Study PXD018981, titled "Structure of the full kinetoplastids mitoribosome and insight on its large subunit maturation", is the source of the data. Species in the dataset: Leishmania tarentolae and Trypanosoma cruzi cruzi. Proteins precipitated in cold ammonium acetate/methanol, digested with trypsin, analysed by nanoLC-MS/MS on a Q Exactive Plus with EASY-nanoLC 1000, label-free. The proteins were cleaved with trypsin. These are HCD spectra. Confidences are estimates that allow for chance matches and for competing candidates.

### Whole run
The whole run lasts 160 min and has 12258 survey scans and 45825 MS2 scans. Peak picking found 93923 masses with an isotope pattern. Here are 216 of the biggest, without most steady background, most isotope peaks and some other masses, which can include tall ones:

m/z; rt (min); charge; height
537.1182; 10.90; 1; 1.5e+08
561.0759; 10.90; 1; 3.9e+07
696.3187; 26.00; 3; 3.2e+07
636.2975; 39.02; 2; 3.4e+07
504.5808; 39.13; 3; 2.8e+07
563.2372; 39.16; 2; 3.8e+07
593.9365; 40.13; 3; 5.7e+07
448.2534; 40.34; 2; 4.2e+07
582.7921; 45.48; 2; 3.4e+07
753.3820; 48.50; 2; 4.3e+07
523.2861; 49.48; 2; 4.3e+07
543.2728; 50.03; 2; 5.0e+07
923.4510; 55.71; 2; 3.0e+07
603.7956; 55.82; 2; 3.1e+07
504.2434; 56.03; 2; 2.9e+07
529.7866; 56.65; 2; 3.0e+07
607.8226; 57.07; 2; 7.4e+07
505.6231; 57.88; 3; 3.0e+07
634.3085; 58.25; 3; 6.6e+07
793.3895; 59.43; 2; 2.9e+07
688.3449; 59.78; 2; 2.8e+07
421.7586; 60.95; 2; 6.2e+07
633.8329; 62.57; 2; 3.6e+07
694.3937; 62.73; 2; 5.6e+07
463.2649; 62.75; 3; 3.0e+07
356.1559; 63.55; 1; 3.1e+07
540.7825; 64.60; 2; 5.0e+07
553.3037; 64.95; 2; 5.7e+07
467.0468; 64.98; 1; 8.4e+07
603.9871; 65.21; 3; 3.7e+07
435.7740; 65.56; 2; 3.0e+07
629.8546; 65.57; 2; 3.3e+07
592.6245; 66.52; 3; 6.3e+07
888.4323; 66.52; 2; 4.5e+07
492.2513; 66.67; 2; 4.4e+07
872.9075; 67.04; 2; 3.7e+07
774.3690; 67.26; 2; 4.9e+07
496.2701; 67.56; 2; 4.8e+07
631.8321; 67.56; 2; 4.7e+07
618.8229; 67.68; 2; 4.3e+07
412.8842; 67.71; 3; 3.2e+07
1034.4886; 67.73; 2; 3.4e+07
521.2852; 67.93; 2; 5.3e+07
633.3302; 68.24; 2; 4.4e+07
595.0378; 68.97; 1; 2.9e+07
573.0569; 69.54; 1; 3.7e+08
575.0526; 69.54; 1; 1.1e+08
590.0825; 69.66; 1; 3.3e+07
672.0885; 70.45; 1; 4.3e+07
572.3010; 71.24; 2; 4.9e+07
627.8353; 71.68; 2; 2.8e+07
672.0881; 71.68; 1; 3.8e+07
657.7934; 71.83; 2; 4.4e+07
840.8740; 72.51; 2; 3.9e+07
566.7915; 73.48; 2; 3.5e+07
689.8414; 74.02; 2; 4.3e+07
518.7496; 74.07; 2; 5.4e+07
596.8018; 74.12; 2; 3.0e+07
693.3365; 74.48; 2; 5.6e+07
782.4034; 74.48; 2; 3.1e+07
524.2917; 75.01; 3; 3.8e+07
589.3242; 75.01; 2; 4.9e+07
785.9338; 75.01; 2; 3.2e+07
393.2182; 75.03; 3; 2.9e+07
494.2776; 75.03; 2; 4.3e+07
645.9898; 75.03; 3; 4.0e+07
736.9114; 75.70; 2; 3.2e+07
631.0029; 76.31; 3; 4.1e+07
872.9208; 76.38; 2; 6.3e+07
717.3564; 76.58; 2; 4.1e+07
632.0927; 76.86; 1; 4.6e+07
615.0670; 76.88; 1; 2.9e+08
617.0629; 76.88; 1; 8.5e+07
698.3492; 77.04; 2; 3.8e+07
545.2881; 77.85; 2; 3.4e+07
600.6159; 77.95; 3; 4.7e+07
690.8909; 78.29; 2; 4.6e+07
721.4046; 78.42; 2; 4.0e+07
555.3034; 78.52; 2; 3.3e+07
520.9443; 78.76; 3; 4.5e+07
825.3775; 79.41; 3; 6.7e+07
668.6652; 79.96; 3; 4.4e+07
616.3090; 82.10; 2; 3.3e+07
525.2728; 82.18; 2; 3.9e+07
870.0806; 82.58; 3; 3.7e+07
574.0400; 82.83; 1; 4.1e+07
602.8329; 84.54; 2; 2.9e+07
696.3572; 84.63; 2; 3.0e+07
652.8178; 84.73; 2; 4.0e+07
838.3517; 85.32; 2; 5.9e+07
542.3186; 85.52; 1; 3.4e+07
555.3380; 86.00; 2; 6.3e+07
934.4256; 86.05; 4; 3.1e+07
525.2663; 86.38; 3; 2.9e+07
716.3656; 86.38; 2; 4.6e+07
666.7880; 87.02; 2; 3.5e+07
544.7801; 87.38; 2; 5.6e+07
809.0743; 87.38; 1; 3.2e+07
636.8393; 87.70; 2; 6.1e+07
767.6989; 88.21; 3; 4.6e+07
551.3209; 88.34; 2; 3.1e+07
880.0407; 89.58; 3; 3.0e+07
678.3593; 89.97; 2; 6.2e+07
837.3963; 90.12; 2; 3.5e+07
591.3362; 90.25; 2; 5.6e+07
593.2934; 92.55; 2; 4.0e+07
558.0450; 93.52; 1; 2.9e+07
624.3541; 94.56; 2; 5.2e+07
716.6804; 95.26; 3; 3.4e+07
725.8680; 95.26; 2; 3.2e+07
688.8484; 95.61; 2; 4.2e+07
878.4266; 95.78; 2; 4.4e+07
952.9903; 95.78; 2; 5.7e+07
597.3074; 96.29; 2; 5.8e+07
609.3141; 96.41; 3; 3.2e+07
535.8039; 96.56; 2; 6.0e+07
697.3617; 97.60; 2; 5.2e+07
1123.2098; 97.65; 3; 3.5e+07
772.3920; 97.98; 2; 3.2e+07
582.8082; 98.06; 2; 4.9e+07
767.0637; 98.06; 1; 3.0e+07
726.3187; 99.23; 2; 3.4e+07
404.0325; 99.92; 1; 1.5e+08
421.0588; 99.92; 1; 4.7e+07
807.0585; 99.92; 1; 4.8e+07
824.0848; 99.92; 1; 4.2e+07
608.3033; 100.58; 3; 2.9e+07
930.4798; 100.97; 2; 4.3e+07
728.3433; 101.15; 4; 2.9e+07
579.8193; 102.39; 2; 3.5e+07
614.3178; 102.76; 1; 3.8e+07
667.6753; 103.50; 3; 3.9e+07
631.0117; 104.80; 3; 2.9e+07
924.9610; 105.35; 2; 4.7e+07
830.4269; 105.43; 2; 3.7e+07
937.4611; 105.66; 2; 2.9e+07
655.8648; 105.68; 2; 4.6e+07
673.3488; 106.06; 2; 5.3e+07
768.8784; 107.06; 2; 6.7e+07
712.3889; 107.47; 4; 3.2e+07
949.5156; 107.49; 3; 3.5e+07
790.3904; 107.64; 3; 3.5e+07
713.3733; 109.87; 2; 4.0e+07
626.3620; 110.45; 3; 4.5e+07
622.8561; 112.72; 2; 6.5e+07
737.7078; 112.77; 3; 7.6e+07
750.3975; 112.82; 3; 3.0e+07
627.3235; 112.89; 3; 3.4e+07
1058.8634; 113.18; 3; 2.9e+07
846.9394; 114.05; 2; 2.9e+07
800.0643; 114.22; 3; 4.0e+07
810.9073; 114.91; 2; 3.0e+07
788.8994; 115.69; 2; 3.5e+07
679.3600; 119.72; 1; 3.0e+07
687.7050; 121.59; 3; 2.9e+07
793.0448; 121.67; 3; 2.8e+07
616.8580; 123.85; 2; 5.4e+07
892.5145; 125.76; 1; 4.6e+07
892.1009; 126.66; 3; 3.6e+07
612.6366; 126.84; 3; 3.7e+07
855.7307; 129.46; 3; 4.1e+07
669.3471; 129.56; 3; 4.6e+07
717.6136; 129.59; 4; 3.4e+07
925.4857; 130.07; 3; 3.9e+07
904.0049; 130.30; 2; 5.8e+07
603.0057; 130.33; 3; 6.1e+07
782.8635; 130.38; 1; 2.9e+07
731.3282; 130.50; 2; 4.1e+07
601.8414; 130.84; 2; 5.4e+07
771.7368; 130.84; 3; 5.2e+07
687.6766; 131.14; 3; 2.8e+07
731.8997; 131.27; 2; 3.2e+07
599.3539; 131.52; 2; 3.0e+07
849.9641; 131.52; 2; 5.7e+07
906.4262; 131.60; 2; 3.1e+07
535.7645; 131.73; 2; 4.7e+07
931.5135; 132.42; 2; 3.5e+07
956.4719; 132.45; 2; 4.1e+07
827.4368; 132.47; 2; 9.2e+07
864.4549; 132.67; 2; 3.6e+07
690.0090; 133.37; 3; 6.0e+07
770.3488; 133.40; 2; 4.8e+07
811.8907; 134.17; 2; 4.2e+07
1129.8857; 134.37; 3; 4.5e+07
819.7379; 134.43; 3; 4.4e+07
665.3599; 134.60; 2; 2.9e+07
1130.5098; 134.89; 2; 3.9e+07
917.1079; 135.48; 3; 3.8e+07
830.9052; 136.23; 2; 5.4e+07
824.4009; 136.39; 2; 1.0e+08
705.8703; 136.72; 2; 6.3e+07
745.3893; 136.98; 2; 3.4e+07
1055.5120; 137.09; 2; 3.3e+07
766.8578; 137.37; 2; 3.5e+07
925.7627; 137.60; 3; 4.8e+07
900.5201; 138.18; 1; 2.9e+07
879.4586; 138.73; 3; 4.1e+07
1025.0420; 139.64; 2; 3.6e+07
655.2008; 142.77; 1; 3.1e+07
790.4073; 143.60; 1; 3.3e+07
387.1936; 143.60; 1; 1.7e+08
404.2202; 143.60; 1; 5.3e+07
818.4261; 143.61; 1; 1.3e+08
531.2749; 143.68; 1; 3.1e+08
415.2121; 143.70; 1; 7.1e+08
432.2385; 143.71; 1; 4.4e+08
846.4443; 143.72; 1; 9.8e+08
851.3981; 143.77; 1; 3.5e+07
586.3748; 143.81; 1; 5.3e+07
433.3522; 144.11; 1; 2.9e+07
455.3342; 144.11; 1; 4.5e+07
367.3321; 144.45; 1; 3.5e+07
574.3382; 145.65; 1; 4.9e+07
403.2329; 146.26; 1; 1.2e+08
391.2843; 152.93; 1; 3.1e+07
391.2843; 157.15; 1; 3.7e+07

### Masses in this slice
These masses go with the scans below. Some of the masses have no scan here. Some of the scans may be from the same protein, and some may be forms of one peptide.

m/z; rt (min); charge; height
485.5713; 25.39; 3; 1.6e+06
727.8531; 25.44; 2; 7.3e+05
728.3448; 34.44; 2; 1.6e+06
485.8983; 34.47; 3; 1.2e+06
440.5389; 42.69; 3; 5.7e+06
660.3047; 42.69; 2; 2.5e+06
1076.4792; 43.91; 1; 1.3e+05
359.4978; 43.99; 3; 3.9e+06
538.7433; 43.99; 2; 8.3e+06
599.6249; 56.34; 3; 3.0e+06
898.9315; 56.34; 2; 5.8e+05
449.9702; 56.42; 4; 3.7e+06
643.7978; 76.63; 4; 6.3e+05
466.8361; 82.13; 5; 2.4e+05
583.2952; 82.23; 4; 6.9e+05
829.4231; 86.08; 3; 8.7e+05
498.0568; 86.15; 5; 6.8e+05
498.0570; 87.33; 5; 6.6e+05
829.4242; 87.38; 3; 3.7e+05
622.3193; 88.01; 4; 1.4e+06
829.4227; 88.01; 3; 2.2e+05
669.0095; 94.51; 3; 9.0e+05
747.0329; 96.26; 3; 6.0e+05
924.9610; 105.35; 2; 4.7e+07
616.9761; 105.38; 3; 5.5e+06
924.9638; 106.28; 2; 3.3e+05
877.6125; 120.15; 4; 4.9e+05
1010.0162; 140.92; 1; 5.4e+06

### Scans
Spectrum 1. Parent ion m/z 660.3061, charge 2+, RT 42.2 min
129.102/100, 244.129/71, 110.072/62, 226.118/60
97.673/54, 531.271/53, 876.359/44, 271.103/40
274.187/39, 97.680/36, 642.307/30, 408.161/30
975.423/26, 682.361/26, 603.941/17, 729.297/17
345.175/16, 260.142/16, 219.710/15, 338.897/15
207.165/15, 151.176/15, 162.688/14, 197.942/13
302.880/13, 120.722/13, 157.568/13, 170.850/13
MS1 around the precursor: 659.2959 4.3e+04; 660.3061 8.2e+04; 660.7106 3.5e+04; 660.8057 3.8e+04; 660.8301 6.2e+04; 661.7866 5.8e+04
Best candidate: DKTVFTGYHHD (99%)
From: Uncharacterized protein (LtaPh_2830000, A0A640KL84)
Peak annotations:
110.072 immonium H
226.118 b2-H2O
244.129 b2
271.103 y2
345.175 b3
408.161 y3
729.297 y6
876.359 y7
975.423 y8

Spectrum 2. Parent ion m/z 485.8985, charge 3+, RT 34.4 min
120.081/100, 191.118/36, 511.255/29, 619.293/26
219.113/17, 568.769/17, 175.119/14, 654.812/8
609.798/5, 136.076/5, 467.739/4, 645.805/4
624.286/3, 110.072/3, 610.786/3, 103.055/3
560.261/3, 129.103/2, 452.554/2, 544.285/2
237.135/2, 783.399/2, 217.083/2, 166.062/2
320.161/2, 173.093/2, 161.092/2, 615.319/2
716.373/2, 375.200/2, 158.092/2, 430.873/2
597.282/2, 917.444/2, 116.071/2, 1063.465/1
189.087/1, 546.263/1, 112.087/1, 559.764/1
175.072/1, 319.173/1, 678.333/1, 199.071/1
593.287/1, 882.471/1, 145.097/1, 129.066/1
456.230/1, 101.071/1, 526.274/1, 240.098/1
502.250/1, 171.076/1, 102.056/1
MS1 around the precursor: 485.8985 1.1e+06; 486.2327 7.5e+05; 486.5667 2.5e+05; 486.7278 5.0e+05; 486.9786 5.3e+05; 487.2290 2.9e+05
Best candidate: FATN[Deamidated]SSNTTRAER (99%)
From: Uncharacterized protein (LtaPh_2830000, A0A640KL84)
Peak annotations:
102.056 immonium E
112.087 immonium R-NH3
120.081 immonium F
145.097 int. AT-CO
158.092 y1-NH3
173.093 int. AT
175.072 int. SS
175.119 y1
189.087 int. TN[Deamidated]-CO
191.118 a2
199.071 int. TN[Deamidated]-H2O
217.083 int. TN[Deamidated]
219.113 b2
320.161 b3
375.200 y3
467.739 y8++
502.250 y9-H2O++
511.255 y9++
559.764 y10-H2O++
560.261 y10-NH3++
568.769 y10++
610.786 y11-NH3++
615.319 y5-NH3
619.293 y11++
645.805 y12-H2O++
654.812 y12++
716.373 y6-NH3
917.444 y8-NH3

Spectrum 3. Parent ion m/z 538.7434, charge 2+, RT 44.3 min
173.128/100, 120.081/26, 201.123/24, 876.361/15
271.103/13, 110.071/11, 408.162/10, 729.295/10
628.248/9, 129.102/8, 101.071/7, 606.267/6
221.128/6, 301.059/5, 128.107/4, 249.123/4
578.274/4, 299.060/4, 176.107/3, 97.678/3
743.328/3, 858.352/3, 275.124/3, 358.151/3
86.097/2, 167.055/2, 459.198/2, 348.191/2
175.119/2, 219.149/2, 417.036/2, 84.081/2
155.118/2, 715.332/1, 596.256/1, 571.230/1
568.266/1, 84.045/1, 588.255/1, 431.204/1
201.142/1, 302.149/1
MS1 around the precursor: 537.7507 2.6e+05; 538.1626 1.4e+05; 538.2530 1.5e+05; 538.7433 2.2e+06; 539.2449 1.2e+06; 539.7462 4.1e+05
Relative to scan 1, the neutral mass is about 243.13 Da lighter. The peaks in common include scan 1's y2, y3, y6 and y7.
Best candidate: TVFTGYHHD (99%)
From: Uncharacterized protein (LtaPh_2830000, A0A640KL84)
Peak annotations:
110.071 immonium H
120.081 immonium F
173.128 a2
201.123 b2
221.128 int. FT-CO
249.123 int. FT
271.103 y2
275.124 int. HH
348.191 b3
358.151 int. GYH
408.162 y3
459.198 int. TGYH
571.230 y4
628.248 y5
729.295 y6
858.352 y7-H2O
876.361 y7

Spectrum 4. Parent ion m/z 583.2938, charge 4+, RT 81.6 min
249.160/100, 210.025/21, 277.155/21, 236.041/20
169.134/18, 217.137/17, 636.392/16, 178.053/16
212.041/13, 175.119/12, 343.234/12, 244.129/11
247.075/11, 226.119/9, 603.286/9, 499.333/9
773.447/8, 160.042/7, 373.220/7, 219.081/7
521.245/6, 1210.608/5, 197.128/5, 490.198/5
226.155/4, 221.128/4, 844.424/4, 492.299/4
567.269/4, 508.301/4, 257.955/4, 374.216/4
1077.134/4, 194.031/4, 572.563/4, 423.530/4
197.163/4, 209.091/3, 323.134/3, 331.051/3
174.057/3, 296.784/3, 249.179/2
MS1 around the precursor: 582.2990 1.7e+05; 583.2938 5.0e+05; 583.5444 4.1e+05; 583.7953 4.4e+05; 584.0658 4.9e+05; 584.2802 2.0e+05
Best candidate: YLMDDKLQLC[Carbamidomethyl]NYHHRPVK (90%)
From: Uncharacterized protein (LtaPh_2830000, A0A640KL84)
Peak annotations:
249.160 a2
277.155 b2
343.234 y3
490.198 int. MDDK
499.333 y4
636.392 y5
773.447 y6
1210.608 y9

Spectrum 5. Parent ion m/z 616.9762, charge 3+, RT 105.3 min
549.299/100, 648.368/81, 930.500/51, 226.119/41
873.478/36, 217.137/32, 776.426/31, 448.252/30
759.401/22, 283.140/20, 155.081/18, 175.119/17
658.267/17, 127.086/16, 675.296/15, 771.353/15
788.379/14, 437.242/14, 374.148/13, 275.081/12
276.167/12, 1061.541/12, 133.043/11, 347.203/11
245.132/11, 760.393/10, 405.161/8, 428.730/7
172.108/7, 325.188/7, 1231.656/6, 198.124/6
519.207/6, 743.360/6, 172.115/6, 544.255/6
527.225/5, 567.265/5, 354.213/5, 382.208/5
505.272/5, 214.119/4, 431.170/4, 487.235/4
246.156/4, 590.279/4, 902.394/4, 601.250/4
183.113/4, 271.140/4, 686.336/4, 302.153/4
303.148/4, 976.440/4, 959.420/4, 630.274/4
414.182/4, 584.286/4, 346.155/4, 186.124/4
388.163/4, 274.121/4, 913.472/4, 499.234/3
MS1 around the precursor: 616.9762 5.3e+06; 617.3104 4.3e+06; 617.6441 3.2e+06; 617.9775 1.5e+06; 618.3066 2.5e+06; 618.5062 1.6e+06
Best candidate: MLC[Carbamidomethyl]NVGLMGPQVTTTAR (99%)
From: Uncharacterized protein (LtaPh_2830000, A0A640KL84)
Peak annotations:
127.086 int. GP-CO
133.043 immonium C(cam)
155.081 int. GP
175.119 y1
186.124 int. NV-CO
198.124 int. PQ-CO
214.119 int. NV
217.137 a2
226.119 int. PQ
245.132 b2
246.156 y2
271.140 int. NVG
274.121 int. LC[Carbamidomethyl]
275.081 int. C[Carbamidomethyl]N
283.140 int. GPQ
302.153 int. GLM
325.188 int. PQV
347.203 y3
374.148 int. C[Carbamidomethyl]NV
382.208 int. GPQV
388.163 int. LC[Carbamidomethyl]N
405.161 b3
414.182 int. MGPQ
428.730 y8-NH3++
431.170 int. C[Carbamidomethyl]NVG
437.242 y8++
448.252 y4
487.235 int. LC[Carbamidomethyl]NV
519.207 b4
549.299 y5
601.250 b5-NH3
648.368 y6
658.267 b6-NH3
675.296 b6
759.401 y7-NH3
771.353 b7-NH3
776.426 y7
788.379 b7
873.478 y8
902.394 b8-NH3
913.472 y9-NH3
930.500 y9
959.420 b9-NH3
976.440 b9
1061.541 y10
1231.656 y12

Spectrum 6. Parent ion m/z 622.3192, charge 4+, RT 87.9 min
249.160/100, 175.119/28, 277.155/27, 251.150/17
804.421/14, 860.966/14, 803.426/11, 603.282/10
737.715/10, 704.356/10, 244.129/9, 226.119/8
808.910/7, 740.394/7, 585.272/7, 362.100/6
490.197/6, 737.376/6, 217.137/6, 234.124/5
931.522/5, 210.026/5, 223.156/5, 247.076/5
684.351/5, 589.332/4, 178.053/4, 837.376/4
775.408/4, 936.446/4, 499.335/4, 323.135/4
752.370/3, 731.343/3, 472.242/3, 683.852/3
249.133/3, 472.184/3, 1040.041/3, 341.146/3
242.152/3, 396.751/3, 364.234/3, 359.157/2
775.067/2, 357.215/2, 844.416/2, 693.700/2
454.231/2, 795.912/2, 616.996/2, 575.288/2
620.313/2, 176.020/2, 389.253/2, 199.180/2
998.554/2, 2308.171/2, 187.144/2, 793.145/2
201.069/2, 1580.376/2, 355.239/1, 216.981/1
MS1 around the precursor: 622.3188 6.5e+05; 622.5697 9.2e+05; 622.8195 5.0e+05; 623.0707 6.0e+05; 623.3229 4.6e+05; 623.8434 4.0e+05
Best candidate: YLMDDKLQLC[Carbamidomethyl]NYHHRPVKR (99%)
From: Uncharacterized protein (LtaPh_2830000, A0A640KL84)
Peak annotations:
175.119 y1
242.152 int. LQ
244.129 int. DK
247.076 int. MD
249.160 a2
277.155 b2
357.215 int. DKL
359.157 int. DDK
362.100 int. MDD
396.751 y6++
472.242 int. DDKL
490.197 int. MDDK
499.335 y4
683.852 y10++
684.351 y10++ 13C
693.700 y16+++
737.376 y17+++
737.715 y17+++ 13C
740.394 y11++
775.067 y18+++
775.408 y18+++ 13C
795.912 y12-NH3++
804.421 y12++
860.966 y13++
1040.041 y16++

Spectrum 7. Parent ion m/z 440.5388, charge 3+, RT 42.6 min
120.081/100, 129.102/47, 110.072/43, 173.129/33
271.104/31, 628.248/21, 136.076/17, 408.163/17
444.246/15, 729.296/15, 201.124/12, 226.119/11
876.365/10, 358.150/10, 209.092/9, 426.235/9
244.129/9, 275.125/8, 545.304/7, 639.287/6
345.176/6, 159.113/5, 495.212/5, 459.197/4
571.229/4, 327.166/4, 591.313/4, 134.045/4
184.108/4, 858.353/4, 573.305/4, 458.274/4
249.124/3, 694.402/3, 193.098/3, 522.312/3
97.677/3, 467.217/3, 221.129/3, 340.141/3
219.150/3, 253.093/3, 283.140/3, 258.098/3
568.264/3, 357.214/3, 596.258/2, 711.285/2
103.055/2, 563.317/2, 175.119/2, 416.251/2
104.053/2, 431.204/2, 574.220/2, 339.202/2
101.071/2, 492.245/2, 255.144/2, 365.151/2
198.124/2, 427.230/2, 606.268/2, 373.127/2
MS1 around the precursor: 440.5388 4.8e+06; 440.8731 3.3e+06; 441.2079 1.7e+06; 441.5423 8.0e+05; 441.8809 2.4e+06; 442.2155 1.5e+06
Same neutral mass as scan 1, at another charge and at about the same time. The peaks in common include that scan's b2, b3, y2, y3, y6 and y7.
Best candidate: DKTVFTGYHHD (95%)
From: Uncharacterized protein (LtaPh_2830000, A0A640KL84)
Peak annotations:
110.072 immonium H
120.081 immonium F
134.045 y1
136.076 immonium Y
173.129 int. TV-CO
201.124 int. TV
221.129 int. FT-CO
226.119 b2-H2O
244.129 b2
249.124 int. FT
253.093 y2-H2O
271.104 y2
275.125 int. HH
327.166 b3-H2O
345.176 b3
358.150 int. GYH
365.151 y6++
408.163 y3
416.251 a4
426.235 b4-H2O
444.246 b4
459.197 int. TGYH
495.212 int. GYHH
563.317 a5
571.229 y4
573.305 b5-H2O
591.313 b5
628.248 y5
711.285 y6-H2O
729.296 y6
858.353 y7-H2O
876.365 y7

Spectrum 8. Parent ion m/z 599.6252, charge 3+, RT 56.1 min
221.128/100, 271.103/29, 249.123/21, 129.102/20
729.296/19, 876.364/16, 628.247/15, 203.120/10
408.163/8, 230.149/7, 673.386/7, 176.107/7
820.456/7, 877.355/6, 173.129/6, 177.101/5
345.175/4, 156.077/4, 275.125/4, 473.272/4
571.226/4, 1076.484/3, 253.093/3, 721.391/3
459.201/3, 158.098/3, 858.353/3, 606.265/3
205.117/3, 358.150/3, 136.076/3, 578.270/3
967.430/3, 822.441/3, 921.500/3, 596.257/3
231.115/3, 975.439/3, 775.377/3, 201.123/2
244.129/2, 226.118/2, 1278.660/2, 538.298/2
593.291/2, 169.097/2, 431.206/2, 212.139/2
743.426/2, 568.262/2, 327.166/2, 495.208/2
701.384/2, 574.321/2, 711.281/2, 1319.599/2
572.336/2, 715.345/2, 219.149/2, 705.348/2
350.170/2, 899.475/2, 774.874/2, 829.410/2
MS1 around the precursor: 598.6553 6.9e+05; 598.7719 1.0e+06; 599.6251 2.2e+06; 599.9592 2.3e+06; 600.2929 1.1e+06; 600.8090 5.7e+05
Relative to scan 1, this peptide measures about 477.26 Da heavier. Recurring here: scan 1's y2, y3, y6, y7 and y8. Moved by the same mass: that scan's b2 to 721.391 (b6 here), b3 to 822.441 (b7 here).
Best candidate: TFTKDKTVFTGYHHD (99%)
From: Uncharacterized protein (LtaPh_2830000, A0A640KL84)
Peak annotations:
136.076 immonium Y
173.129 int. TV-CO
201.123 int. TV
212.139 int. TK-H2O
221.128 a2
230.149 int. TK
231.115 b2-H2O
244.129 int. KD
249.123 b2
253.093 y2-H2O
271.103 y2
275.125 int. HH
327.166 int. TKD-H2O
345.175 int. TKD
350.170 b3
358.150 int. GYH
408.163 y3
459.201 int. TGYH
473.272 int. TKDK
495.208 int. GYHH
571.226 y4
593.291 b5
628.247 y5
711.281 y6-H2O
715.345 y12-H2O++
721.391 b6
729.296 y6
774.874 y13++
775.377 y13++ 13C
822.441 b7
858.353 y7-H2O
876.364 y7
921.500 b8
975.439 y8
1076.484 y9
1319.599 y11

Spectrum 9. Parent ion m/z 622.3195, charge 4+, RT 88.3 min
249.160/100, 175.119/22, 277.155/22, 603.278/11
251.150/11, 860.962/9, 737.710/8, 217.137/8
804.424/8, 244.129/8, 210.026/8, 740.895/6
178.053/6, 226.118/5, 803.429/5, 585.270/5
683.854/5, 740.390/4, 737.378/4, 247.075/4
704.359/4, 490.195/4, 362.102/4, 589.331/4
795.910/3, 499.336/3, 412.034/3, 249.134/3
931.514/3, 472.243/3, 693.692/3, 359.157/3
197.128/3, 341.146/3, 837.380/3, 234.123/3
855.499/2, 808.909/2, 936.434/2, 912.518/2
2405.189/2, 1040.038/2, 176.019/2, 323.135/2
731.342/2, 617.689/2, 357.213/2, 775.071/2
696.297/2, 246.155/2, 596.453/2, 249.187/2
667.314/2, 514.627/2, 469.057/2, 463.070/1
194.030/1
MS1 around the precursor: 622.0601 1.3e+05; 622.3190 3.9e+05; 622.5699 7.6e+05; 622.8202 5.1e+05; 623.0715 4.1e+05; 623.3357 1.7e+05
The same precursor as scan 6 and at about the same time. Recurring here: that scan's y10++, y11++, y12++, y13++, y16++, y16+++, y17+++ and y18+++.
Best candidate: YLMDDKLQLC[Carbamidomethyl]NYHHRPVKR (99%)
From: Uncharacterized protein (LtaPh_2830000, A0A640KL84)
Peak annotations:
175.119 y1
197.128 int. PV
244.129 int. DK
247.075 int. MD
249.160 a2
277.155 b2
357.213 int. DKL
359.157 int. DDK
362.102 int. MDD
472.243 int. DDKL
490.195 int. MDDK
499.336 y4
683.854 y10++
693.692 y16+++
737.378 y17+++
737.710 y17+++ 13C
740.390 y11++
740.895 y11++ 13C
775.071 y18+++
795.910 y12-NH3++
804.424 y12++
860.962 y13++
912.518 y7-NH3
1040.038 y16++

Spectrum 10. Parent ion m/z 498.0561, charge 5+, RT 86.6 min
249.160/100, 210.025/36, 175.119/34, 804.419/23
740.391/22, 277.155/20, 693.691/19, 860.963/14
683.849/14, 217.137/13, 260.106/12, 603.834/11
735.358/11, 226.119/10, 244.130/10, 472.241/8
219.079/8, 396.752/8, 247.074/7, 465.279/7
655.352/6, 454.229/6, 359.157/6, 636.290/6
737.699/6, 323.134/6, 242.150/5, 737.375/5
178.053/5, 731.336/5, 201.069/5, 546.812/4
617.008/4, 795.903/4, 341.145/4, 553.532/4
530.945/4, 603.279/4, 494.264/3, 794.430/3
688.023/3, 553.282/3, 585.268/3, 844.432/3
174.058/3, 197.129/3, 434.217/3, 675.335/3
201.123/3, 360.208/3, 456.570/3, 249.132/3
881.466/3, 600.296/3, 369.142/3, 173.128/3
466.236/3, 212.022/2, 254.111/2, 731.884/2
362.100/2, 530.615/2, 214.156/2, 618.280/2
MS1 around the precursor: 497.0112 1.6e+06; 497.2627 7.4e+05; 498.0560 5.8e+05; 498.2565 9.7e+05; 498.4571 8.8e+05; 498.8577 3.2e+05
The same neutral mass as scan 6, at another charge. The peaks in common include scan 6's y1, y6++, y10++, y11++, y12++, y13++, y16+++ and y17+++.
Best candidate: YLMDDKLQLC[Carbamidomethyl]NYHHRPVKR (99%)
From: Uncharacterized protein (LtaPh_2830000, A0A640KL84)
Peak annotations:
175.119 y1
197.129 int. PV
214.156 int. LQ-CO
219.079 int. MD-CO
242.150 int. LQ
244.130 int. DK
247.074 int. MD
249.160 a2
277.155 b2
359.157 int. DDK
362.100 int. MDD
396.752 y6++
465.279 y7++
472.241 int. DDKL
546.812 y8++
603.834 y9++
617.008 y14+++
655.352 y15+++
675.335 y10-NH3++
683.849 y10++
693.691 y16+++
731.884 y11-NH3++
737.375 y17+++
740.391 y11++
795.903 y12-NH3++
804.419 y12++
860.963 y13++

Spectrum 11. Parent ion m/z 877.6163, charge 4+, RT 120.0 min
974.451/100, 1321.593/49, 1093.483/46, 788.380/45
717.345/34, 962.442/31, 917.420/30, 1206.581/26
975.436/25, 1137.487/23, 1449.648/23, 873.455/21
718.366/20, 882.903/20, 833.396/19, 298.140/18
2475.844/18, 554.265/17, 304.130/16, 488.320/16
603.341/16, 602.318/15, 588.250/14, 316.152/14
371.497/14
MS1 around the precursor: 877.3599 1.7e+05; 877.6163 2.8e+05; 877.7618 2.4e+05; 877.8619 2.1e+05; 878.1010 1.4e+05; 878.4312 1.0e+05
Best candidate: unknown

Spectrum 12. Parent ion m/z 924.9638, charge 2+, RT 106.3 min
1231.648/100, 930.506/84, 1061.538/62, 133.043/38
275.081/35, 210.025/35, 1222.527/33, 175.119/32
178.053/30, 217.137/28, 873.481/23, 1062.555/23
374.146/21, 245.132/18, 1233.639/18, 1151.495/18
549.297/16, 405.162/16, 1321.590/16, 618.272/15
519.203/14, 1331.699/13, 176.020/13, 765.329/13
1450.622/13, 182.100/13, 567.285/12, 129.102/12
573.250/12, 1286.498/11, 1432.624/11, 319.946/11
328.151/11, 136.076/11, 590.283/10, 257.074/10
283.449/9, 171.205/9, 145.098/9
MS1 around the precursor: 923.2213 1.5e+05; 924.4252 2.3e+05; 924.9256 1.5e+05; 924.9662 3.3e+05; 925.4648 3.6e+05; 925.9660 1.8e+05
The same neutral mass as scan 5, in a different charge state. Recurring here: that scan's b3, b4, y1, y5, y8, y9, y10 and y12.
Best candidate: MLC[Carbamidomethyl]NVGLMGPQVTTTAR (99%)
From: Uncharacterized protein (LtaPh_2830000, A0A640KL84)
Peak annotations:
133.043 immonium C(cam)
175.119 y1
217.137 a2
245.132 b2
275.081 int. C[Carbamidomethyl]N
374.146 int. C[Carbamidomethyl]NV
405.162 b3
519.203 b4
549.297 y5
618.272 b5
873.481 y8
930.506 y9
1061.538 y10
1231.648 y12

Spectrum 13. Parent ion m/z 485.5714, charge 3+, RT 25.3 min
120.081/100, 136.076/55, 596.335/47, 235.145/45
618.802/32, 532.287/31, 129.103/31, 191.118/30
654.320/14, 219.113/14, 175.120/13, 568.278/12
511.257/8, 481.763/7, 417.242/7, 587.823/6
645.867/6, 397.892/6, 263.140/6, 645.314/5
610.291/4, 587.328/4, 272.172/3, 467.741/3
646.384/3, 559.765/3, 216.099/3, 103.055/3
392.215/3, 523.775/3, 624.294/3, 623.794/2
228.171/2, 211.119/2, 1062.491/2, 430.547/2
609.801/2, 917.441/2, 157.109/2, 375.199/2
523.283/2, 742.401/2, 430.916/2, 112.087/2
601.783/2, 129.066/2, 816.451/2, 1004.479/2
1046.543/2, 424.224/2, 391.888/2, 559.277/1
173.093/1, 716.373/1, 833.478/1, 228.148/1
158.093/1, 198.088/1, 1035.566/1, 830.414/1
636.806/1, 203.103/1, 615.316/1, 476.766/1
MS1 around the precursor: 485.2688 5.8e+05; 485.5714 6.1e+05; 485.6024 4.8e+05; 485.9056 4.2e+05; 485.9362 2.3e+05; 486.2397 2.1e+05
Against scan 2, the neutral mass is about 0.98 Da lighter. Recurring here: scan 2's b2, y1, y3, y8++ and y9++. Moved by the same mass, divided by the ion's charge: scan 2's y10++ to 568.278, y11++ to 618.802, y12++ to 654.320.
Best candidate: FATNSSNTTRAER (99%)
From: Uncharacterized protein (LtaPh_2830000, A0A640KL84)
Peak annotations:
112.087 immonium R-NH3
120.081 immonium F
157.109 y1-H2O
158.093 y1-NH3
173.093 int. AT
175.120 y1
191.118 a2
198.088 int. TN-H2O
203.103 int. TT
216.099 int. TN
219.113 b2
228.148 int. RA
375.199 y3
424.224 y7++
467.741 y8++
511.257 y9++
559.277 y10-H2O++
559.765 y10-NH3++
568.278 y10++
609.801 y11-H2O++
610.291 y11-NH3++
618.802 y11++
645.314 y12-H2O++
654.320 y12++
716.373 y6-NH3
830.414 y7-NH3
917.441 y8-NH3
1004.479 y9-NH3
1062.491 b10-H2O

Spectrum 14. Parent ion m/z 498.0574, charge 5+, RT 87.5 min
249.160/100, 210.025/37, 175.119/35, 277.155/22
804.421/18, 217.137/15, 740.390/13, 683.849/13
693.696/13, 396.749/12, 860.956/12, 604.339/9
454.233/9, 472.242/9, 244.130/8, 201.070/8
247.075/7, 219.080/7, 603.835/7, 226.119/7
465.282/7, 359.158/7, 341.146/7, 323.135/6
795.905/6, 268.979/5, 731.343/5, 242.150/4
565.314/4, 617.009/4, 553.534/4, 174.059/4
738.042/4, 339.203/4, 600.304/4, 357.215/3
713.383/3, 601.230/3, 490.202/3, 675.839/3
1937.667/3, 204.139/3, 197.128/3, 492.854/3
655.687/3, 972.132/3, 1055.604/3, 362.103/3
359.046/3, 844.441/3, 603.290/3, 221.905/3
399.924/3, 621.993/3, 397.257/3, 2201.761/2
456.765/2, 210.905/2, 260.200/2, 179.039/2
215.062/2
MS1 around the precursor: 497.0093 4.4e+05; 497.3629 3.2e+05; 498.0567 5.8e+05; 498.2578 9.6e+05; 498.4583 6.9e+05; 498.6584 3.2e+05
The same neutral mass as scan 9, at another charge. Shared peaks include scan 9's b2, y1, y10++, y11++, y12++, y13++ and y16+++.
Best candidate: YLMDDKLQLC[Carbamidomethyl]NYHHRPVKR (99%)
From: Uncharacterized protein (LtaPh_2830000, A0A640KL84)
Peak annotations:
175.119 y1
197.128 int. PV
219.080 int. MD-CO
242.150 int. LQ
244.130 int. DK
247.075 int. MD
249.160 a2
277.155 b2
357.215 int. DKL
359.158 int. DDK
362.103 int. MDD
396.749 y6++
456.765 y7-NH3++
465.282 y7++
472.242 int. DDKL
603.835 y9++
604.339 y9++ 13C
617.009 y14+++
683.849 y10++
693.696 y16+++
740.390 y11++
795.905 y12-NH3++
804.421 y12++
860.956 y13++

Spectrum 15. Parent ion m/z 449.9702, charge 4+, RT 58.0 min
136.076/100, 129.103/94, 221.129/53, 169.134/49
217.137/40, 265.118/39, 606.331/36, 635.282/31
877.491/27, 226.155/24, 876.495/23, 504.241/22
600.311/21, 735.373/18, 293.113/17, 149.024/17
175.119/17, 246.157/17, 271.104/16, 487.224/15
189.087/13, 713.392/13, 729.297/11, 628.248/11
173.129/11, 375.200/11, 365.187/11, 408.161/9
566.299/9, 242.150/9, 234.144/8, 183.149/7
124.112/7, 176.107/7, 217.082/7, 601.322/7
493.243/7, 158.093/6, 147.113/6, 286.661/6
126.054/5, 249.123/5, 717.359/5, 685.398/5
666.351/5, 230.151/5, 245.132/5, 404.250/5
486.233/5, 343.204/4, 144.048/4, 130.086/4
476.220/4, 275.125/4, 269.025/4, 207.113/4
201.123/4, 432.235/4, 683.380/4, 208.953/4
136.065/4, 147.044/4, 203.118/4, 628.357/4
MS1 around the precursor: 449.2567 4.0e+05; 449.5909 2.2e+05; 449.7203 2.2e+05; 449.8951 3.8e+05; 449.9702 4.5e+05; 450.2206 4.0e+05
The same neutral mass as scan 8, in a different charge state, but 2 min later. The peaks in common include scan 8's b2, y2, y3, y5 and y6.
Best candidate: TFTKDKTVFTGYHHD (90%)
From: Uncharacterized protein (LtaPh_2830000, A0A640KL84)
Peak annotations:
136.076 immonium Y
221.129 a2
249.123 b2
271.104 y2
408.161 y3
628.248 y5
729.297 y6

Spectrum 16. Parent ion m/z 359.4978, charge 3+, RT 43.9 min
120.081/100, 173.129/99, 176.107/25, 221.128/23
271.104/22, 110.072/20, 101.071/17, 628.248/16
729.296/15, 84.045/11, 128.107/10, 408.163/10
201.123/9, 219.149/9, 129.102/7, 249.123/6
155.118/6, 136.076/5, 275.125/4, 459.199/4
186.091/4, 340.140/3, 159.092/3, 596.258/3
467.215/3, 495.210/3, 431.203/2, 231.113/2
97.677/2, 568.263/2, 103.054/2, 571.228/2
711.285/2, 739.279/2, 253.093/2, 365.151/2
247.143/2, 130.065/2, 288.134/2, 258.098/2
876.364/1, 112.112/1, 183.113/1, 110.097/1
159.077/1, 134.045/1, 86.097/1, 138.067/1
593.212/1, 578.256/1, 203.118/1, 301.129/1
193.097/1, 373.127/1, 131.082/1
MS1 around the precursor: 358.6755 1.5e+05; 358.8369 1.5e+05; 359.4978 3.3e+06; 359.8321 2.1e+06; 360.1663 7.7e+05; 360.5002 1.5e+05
The same neutral mass as scan 3, in a different charge state and at about the same time. Shared peaks include scan 3's b2, y2, y3, y4, y5, y6 and y7.
Best candidate: TVFTGYHHD (99%)
From: Uncharacterized protein (LtaPh_2830000, A0A640KL84)
Peak annotations:
110.072 immonium H
120.081 immonium F
131.082 int. TG-CO
134.045 y1
136.076 immonium Y
159.077 int. TG
173.129 a2
183.113 b2-H2O
201.123 b2
219.149 int. VF-CO
221.128 int. FT-CO
231.113 int. FT-H2O
247.143 int. VF
249.123 int. FT
253.093 y2-H2O
271.104 y2
275.125 int. HH
301.129 int. YH
365.151 y6++
408.163 y3
459.199 int. TGYH
495.210 int. GYHH
571.228 y4
628.248 y5
711.285 y6-H2O
729.296 y6
876.364 y7

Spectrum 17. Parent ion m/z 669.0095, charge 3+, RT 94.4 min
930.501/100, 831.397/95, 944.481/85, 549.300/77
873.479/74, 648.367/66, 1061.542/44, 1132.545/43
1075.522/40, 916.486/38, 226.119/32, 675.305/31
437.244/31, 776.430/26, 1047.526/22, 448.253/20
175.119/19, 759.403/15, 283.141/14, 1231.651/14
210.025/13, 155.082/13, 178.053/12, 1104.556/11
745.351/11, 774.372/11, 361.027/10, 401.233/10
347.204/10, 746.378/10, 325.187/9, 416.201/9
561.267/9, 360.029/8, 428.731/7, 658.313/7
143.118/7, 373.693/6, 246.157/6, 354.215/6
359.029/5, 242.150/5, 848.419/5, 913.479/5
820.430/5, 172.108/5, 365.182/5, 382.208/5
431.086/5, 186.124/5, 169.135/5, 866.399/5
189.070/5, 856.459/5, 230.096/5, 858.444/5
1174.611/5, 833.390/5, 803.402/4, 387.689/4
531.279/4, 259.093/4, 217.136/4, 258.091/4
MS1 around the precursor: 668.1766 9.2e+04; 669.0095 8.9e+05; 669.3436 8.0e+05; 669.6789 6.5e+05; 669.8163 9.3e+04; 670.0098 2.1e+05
Against scan 12, the neutral mass is about 156.09 Da heavier. Shared peaks include that scan's y1, y5, y8, y9, y10 and y12. Shifted by that mass: scan 12's b2 to 401.233 (b3 here), b3 to 561.267 (b4 here), b4 to 675.305 (b5 here), b5 to 774.372 (b6 here).
Best candidate: RMLC[Carbamidomethyl]NVGLMGPQVTTTAR (99%)
From: Uncharacterized protein (LtaPh_2830000, A0A640KL84)
Peak annotations:
155.082 int. GP
175.119 y1
189.070 int. MG
226.119 int. PQ
246.157 y2
283.141 int. GPQ
325.187 int. PQV
347.204 y3
382.208 int. GPQV
387.689 b6++
401.233 b3
416.201 b7++
428.731 y8-NH3++
437.244 y8++
448.253 y4
531.279 y10++
549.300 y5
561.267 b4
648.367 y6
675.305 b5
746.378 a6
759.403 y7-NH3
774.372 b6
776.430 y7
803.402 a7
831.397 b7
856.459 y8-NH3
873.479 y8
913.479 y9-NH3
916.486 a8
930.501 y9
944.481 b8
1047.526 a9
1061.542 y10
1075.522 b9
1132.545 b10
1231.651 y12

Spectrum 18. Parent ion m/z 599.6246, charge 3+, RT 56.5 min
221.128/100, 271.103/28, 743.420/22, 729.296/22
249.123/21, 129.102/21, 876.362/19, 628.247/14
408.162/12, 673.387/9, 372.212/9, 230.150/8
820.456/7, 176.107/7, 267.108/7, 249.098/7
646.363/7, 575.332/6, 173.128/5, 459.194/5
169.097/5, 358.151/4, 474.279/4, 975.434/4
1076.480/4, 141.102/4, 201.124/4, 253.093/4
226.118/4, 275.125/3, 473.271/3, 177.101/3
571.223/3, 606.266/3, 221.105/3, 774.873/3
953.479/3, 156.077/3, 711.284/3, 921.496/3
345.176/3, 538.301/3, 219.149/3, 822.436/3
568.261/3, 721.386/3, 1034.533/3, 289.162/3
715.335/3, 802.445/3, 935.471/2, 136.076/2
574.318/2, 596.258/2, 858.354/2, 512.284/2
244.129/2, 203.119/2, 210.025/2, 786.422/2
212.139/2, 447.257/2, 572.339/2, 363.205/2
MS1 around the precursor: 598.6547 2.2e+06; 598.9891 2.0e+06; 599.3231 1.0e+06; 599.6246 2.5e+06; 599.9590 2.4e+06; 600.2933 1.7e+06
Same neutral mass as scan 15, in a different charge state, but 2 min earlier. Shared peaks include scan 15's b2, y2, y3, y5 and y6.
Best candidate: TFTKDKTVFTGYHHD (99%)
From: Uncharacterized protein (LtaPh_2830000, A0A640KL84)
Peak annotations:
136.076 immonium Y
173.128 int. TV-CO
201.124 int. TV
212.139 int. TK-H2O
221.128 a2
230.150 int. TK
244.129 int. KD
249.123 b2
253.093 y2-H2O
271.103 y2
275.125 int. HH
345.176 int. TKD
358.151 int. GYH
408.162 y3
473.271 int. TKDK
571.223 y4
628.247 y5
711.284 y6-H2O
721.386 b6
729.296 y6
774.873 y13++
822.436 b7
858.354 y7-H2O
876.362 y7
921.496 b8
975.434 y8
1076.480 y9

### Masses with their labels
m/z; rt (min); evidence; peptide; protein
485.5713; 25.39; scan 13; FATNSSNTTRAER; Uncharacterized protein (A0A640KL84)
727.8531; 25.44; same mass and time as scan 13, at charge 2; FATNSSNTTRAER; Uncharacterized protein (A0A640KL84)
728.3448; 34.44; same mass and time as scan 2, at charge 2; FATN[Deamidated]SSNTTRAER; Uncharacterized protein (A0A640KL84)
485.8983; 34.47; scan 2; FATN[Deamidated]SSNTTRAER; Uncharacterized protein (A0A640KL84)
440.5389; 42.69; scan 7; DKTVFTGYHHD; Uncharacterized protein (A0A640KL84)
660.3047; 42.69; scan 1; DKTVFTGYHHD; Uncharacterized protein (A0A640KL84)
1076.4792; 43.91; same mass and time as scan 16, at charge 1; TVFTGYHHD; Uncharacterized protein (A0A640KL84)
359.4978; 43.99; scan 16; TVFTGYHHD; Uncharacterized protein (A0A640KL84)
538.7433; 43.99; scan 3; TVFTGYHHD; Uncharacterized protein (A0A640KL84)
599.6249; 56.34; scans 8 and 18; TFTKDKTVFTGYHHD; Uncharacterized protein (A0A640KL84)
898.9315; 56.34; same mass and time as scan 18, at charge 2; TFTKDKTVFTGYHHD; Uncharacterized protein (A0A640KL84)
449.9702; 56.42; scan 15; TFTKDKTVFTGYHHD; Uncharacterized protein (A0A640KL84)
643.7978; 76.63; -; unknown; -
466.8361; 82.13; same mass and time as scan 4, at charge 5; YLMDDKLQLC[Carbamidomethyl]NYHHRPVK; Uncharacterized protein (A0A640KL84)
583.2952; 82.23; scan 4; YLMDDKLQLC[Carbamidomethyl]NYHHRPVK; Uncharacterized protein (A0A640KL84)
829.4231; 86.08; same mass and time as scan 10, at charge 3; YLMDDKLQLC[Carbamidomethyl]NYHHRPVKR; Uncharacterized protein (A0A640KL84)
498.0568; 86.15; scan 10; YLMDDKLQLC[Carbamidomethyl]NYHHRPVKR; Uncharacterized protein (A0A640KL84)
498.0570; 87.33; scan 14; YLMDDKLQLC[Carbamidomethyl]NYHHRPVKR; Uncharacterized protein (A0A640KL84)
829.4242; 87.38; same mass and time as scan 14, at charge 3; YLMDDKLQLC[Carbamidomethyl]NYHHRPVKR; Uncharacterized protein (A0A640KL84)
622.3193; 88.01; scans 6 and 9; YLMDDKLQLC[Carbamidomethyl]NYHHRPVKR; Uncharacterized protein (A0A640KL84)
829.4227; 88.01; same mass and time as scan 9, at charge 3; YLMDDKLQLC[Carbamidomethyl]NYHHRPVKR; Uncharacterized protein (A0A640KL84)
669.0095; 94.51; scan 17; RMLC[Carbamidomethyl]NVGLMGPQVTTTAR; Uncharacterized protein (A0A640KL84)
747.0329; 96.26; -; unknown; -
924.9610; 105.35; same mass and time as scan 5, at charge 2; MLC[Carbamidomethyl]NVGLMGPQVTTTAR; Uncharacterized protein (A0A640KL84)
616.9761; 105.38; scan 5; MLC[Carbamidomethyl]NVGLMGPQVTTTAR; Uncharacterized protein (A0A640KL84)
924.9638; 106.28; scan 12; MLC[Carbamidomethyl]NVGLMGPQVTTTAR; Uncharacterized protein (A0A640KL84)
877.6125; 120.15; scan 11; unknown; -
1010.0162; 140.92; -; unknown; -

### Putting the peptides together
- Scans 1, 2, 3, 4, 5, 6, 7, 8, 9, 10, 12, 13, 14, 15, 16, 17 and 18: 8 peptides of Uncharacterized protein (LtaPh_2830000, A0A640KL84). These scans cover residues 101-136 and 142-169 of its 169 residues.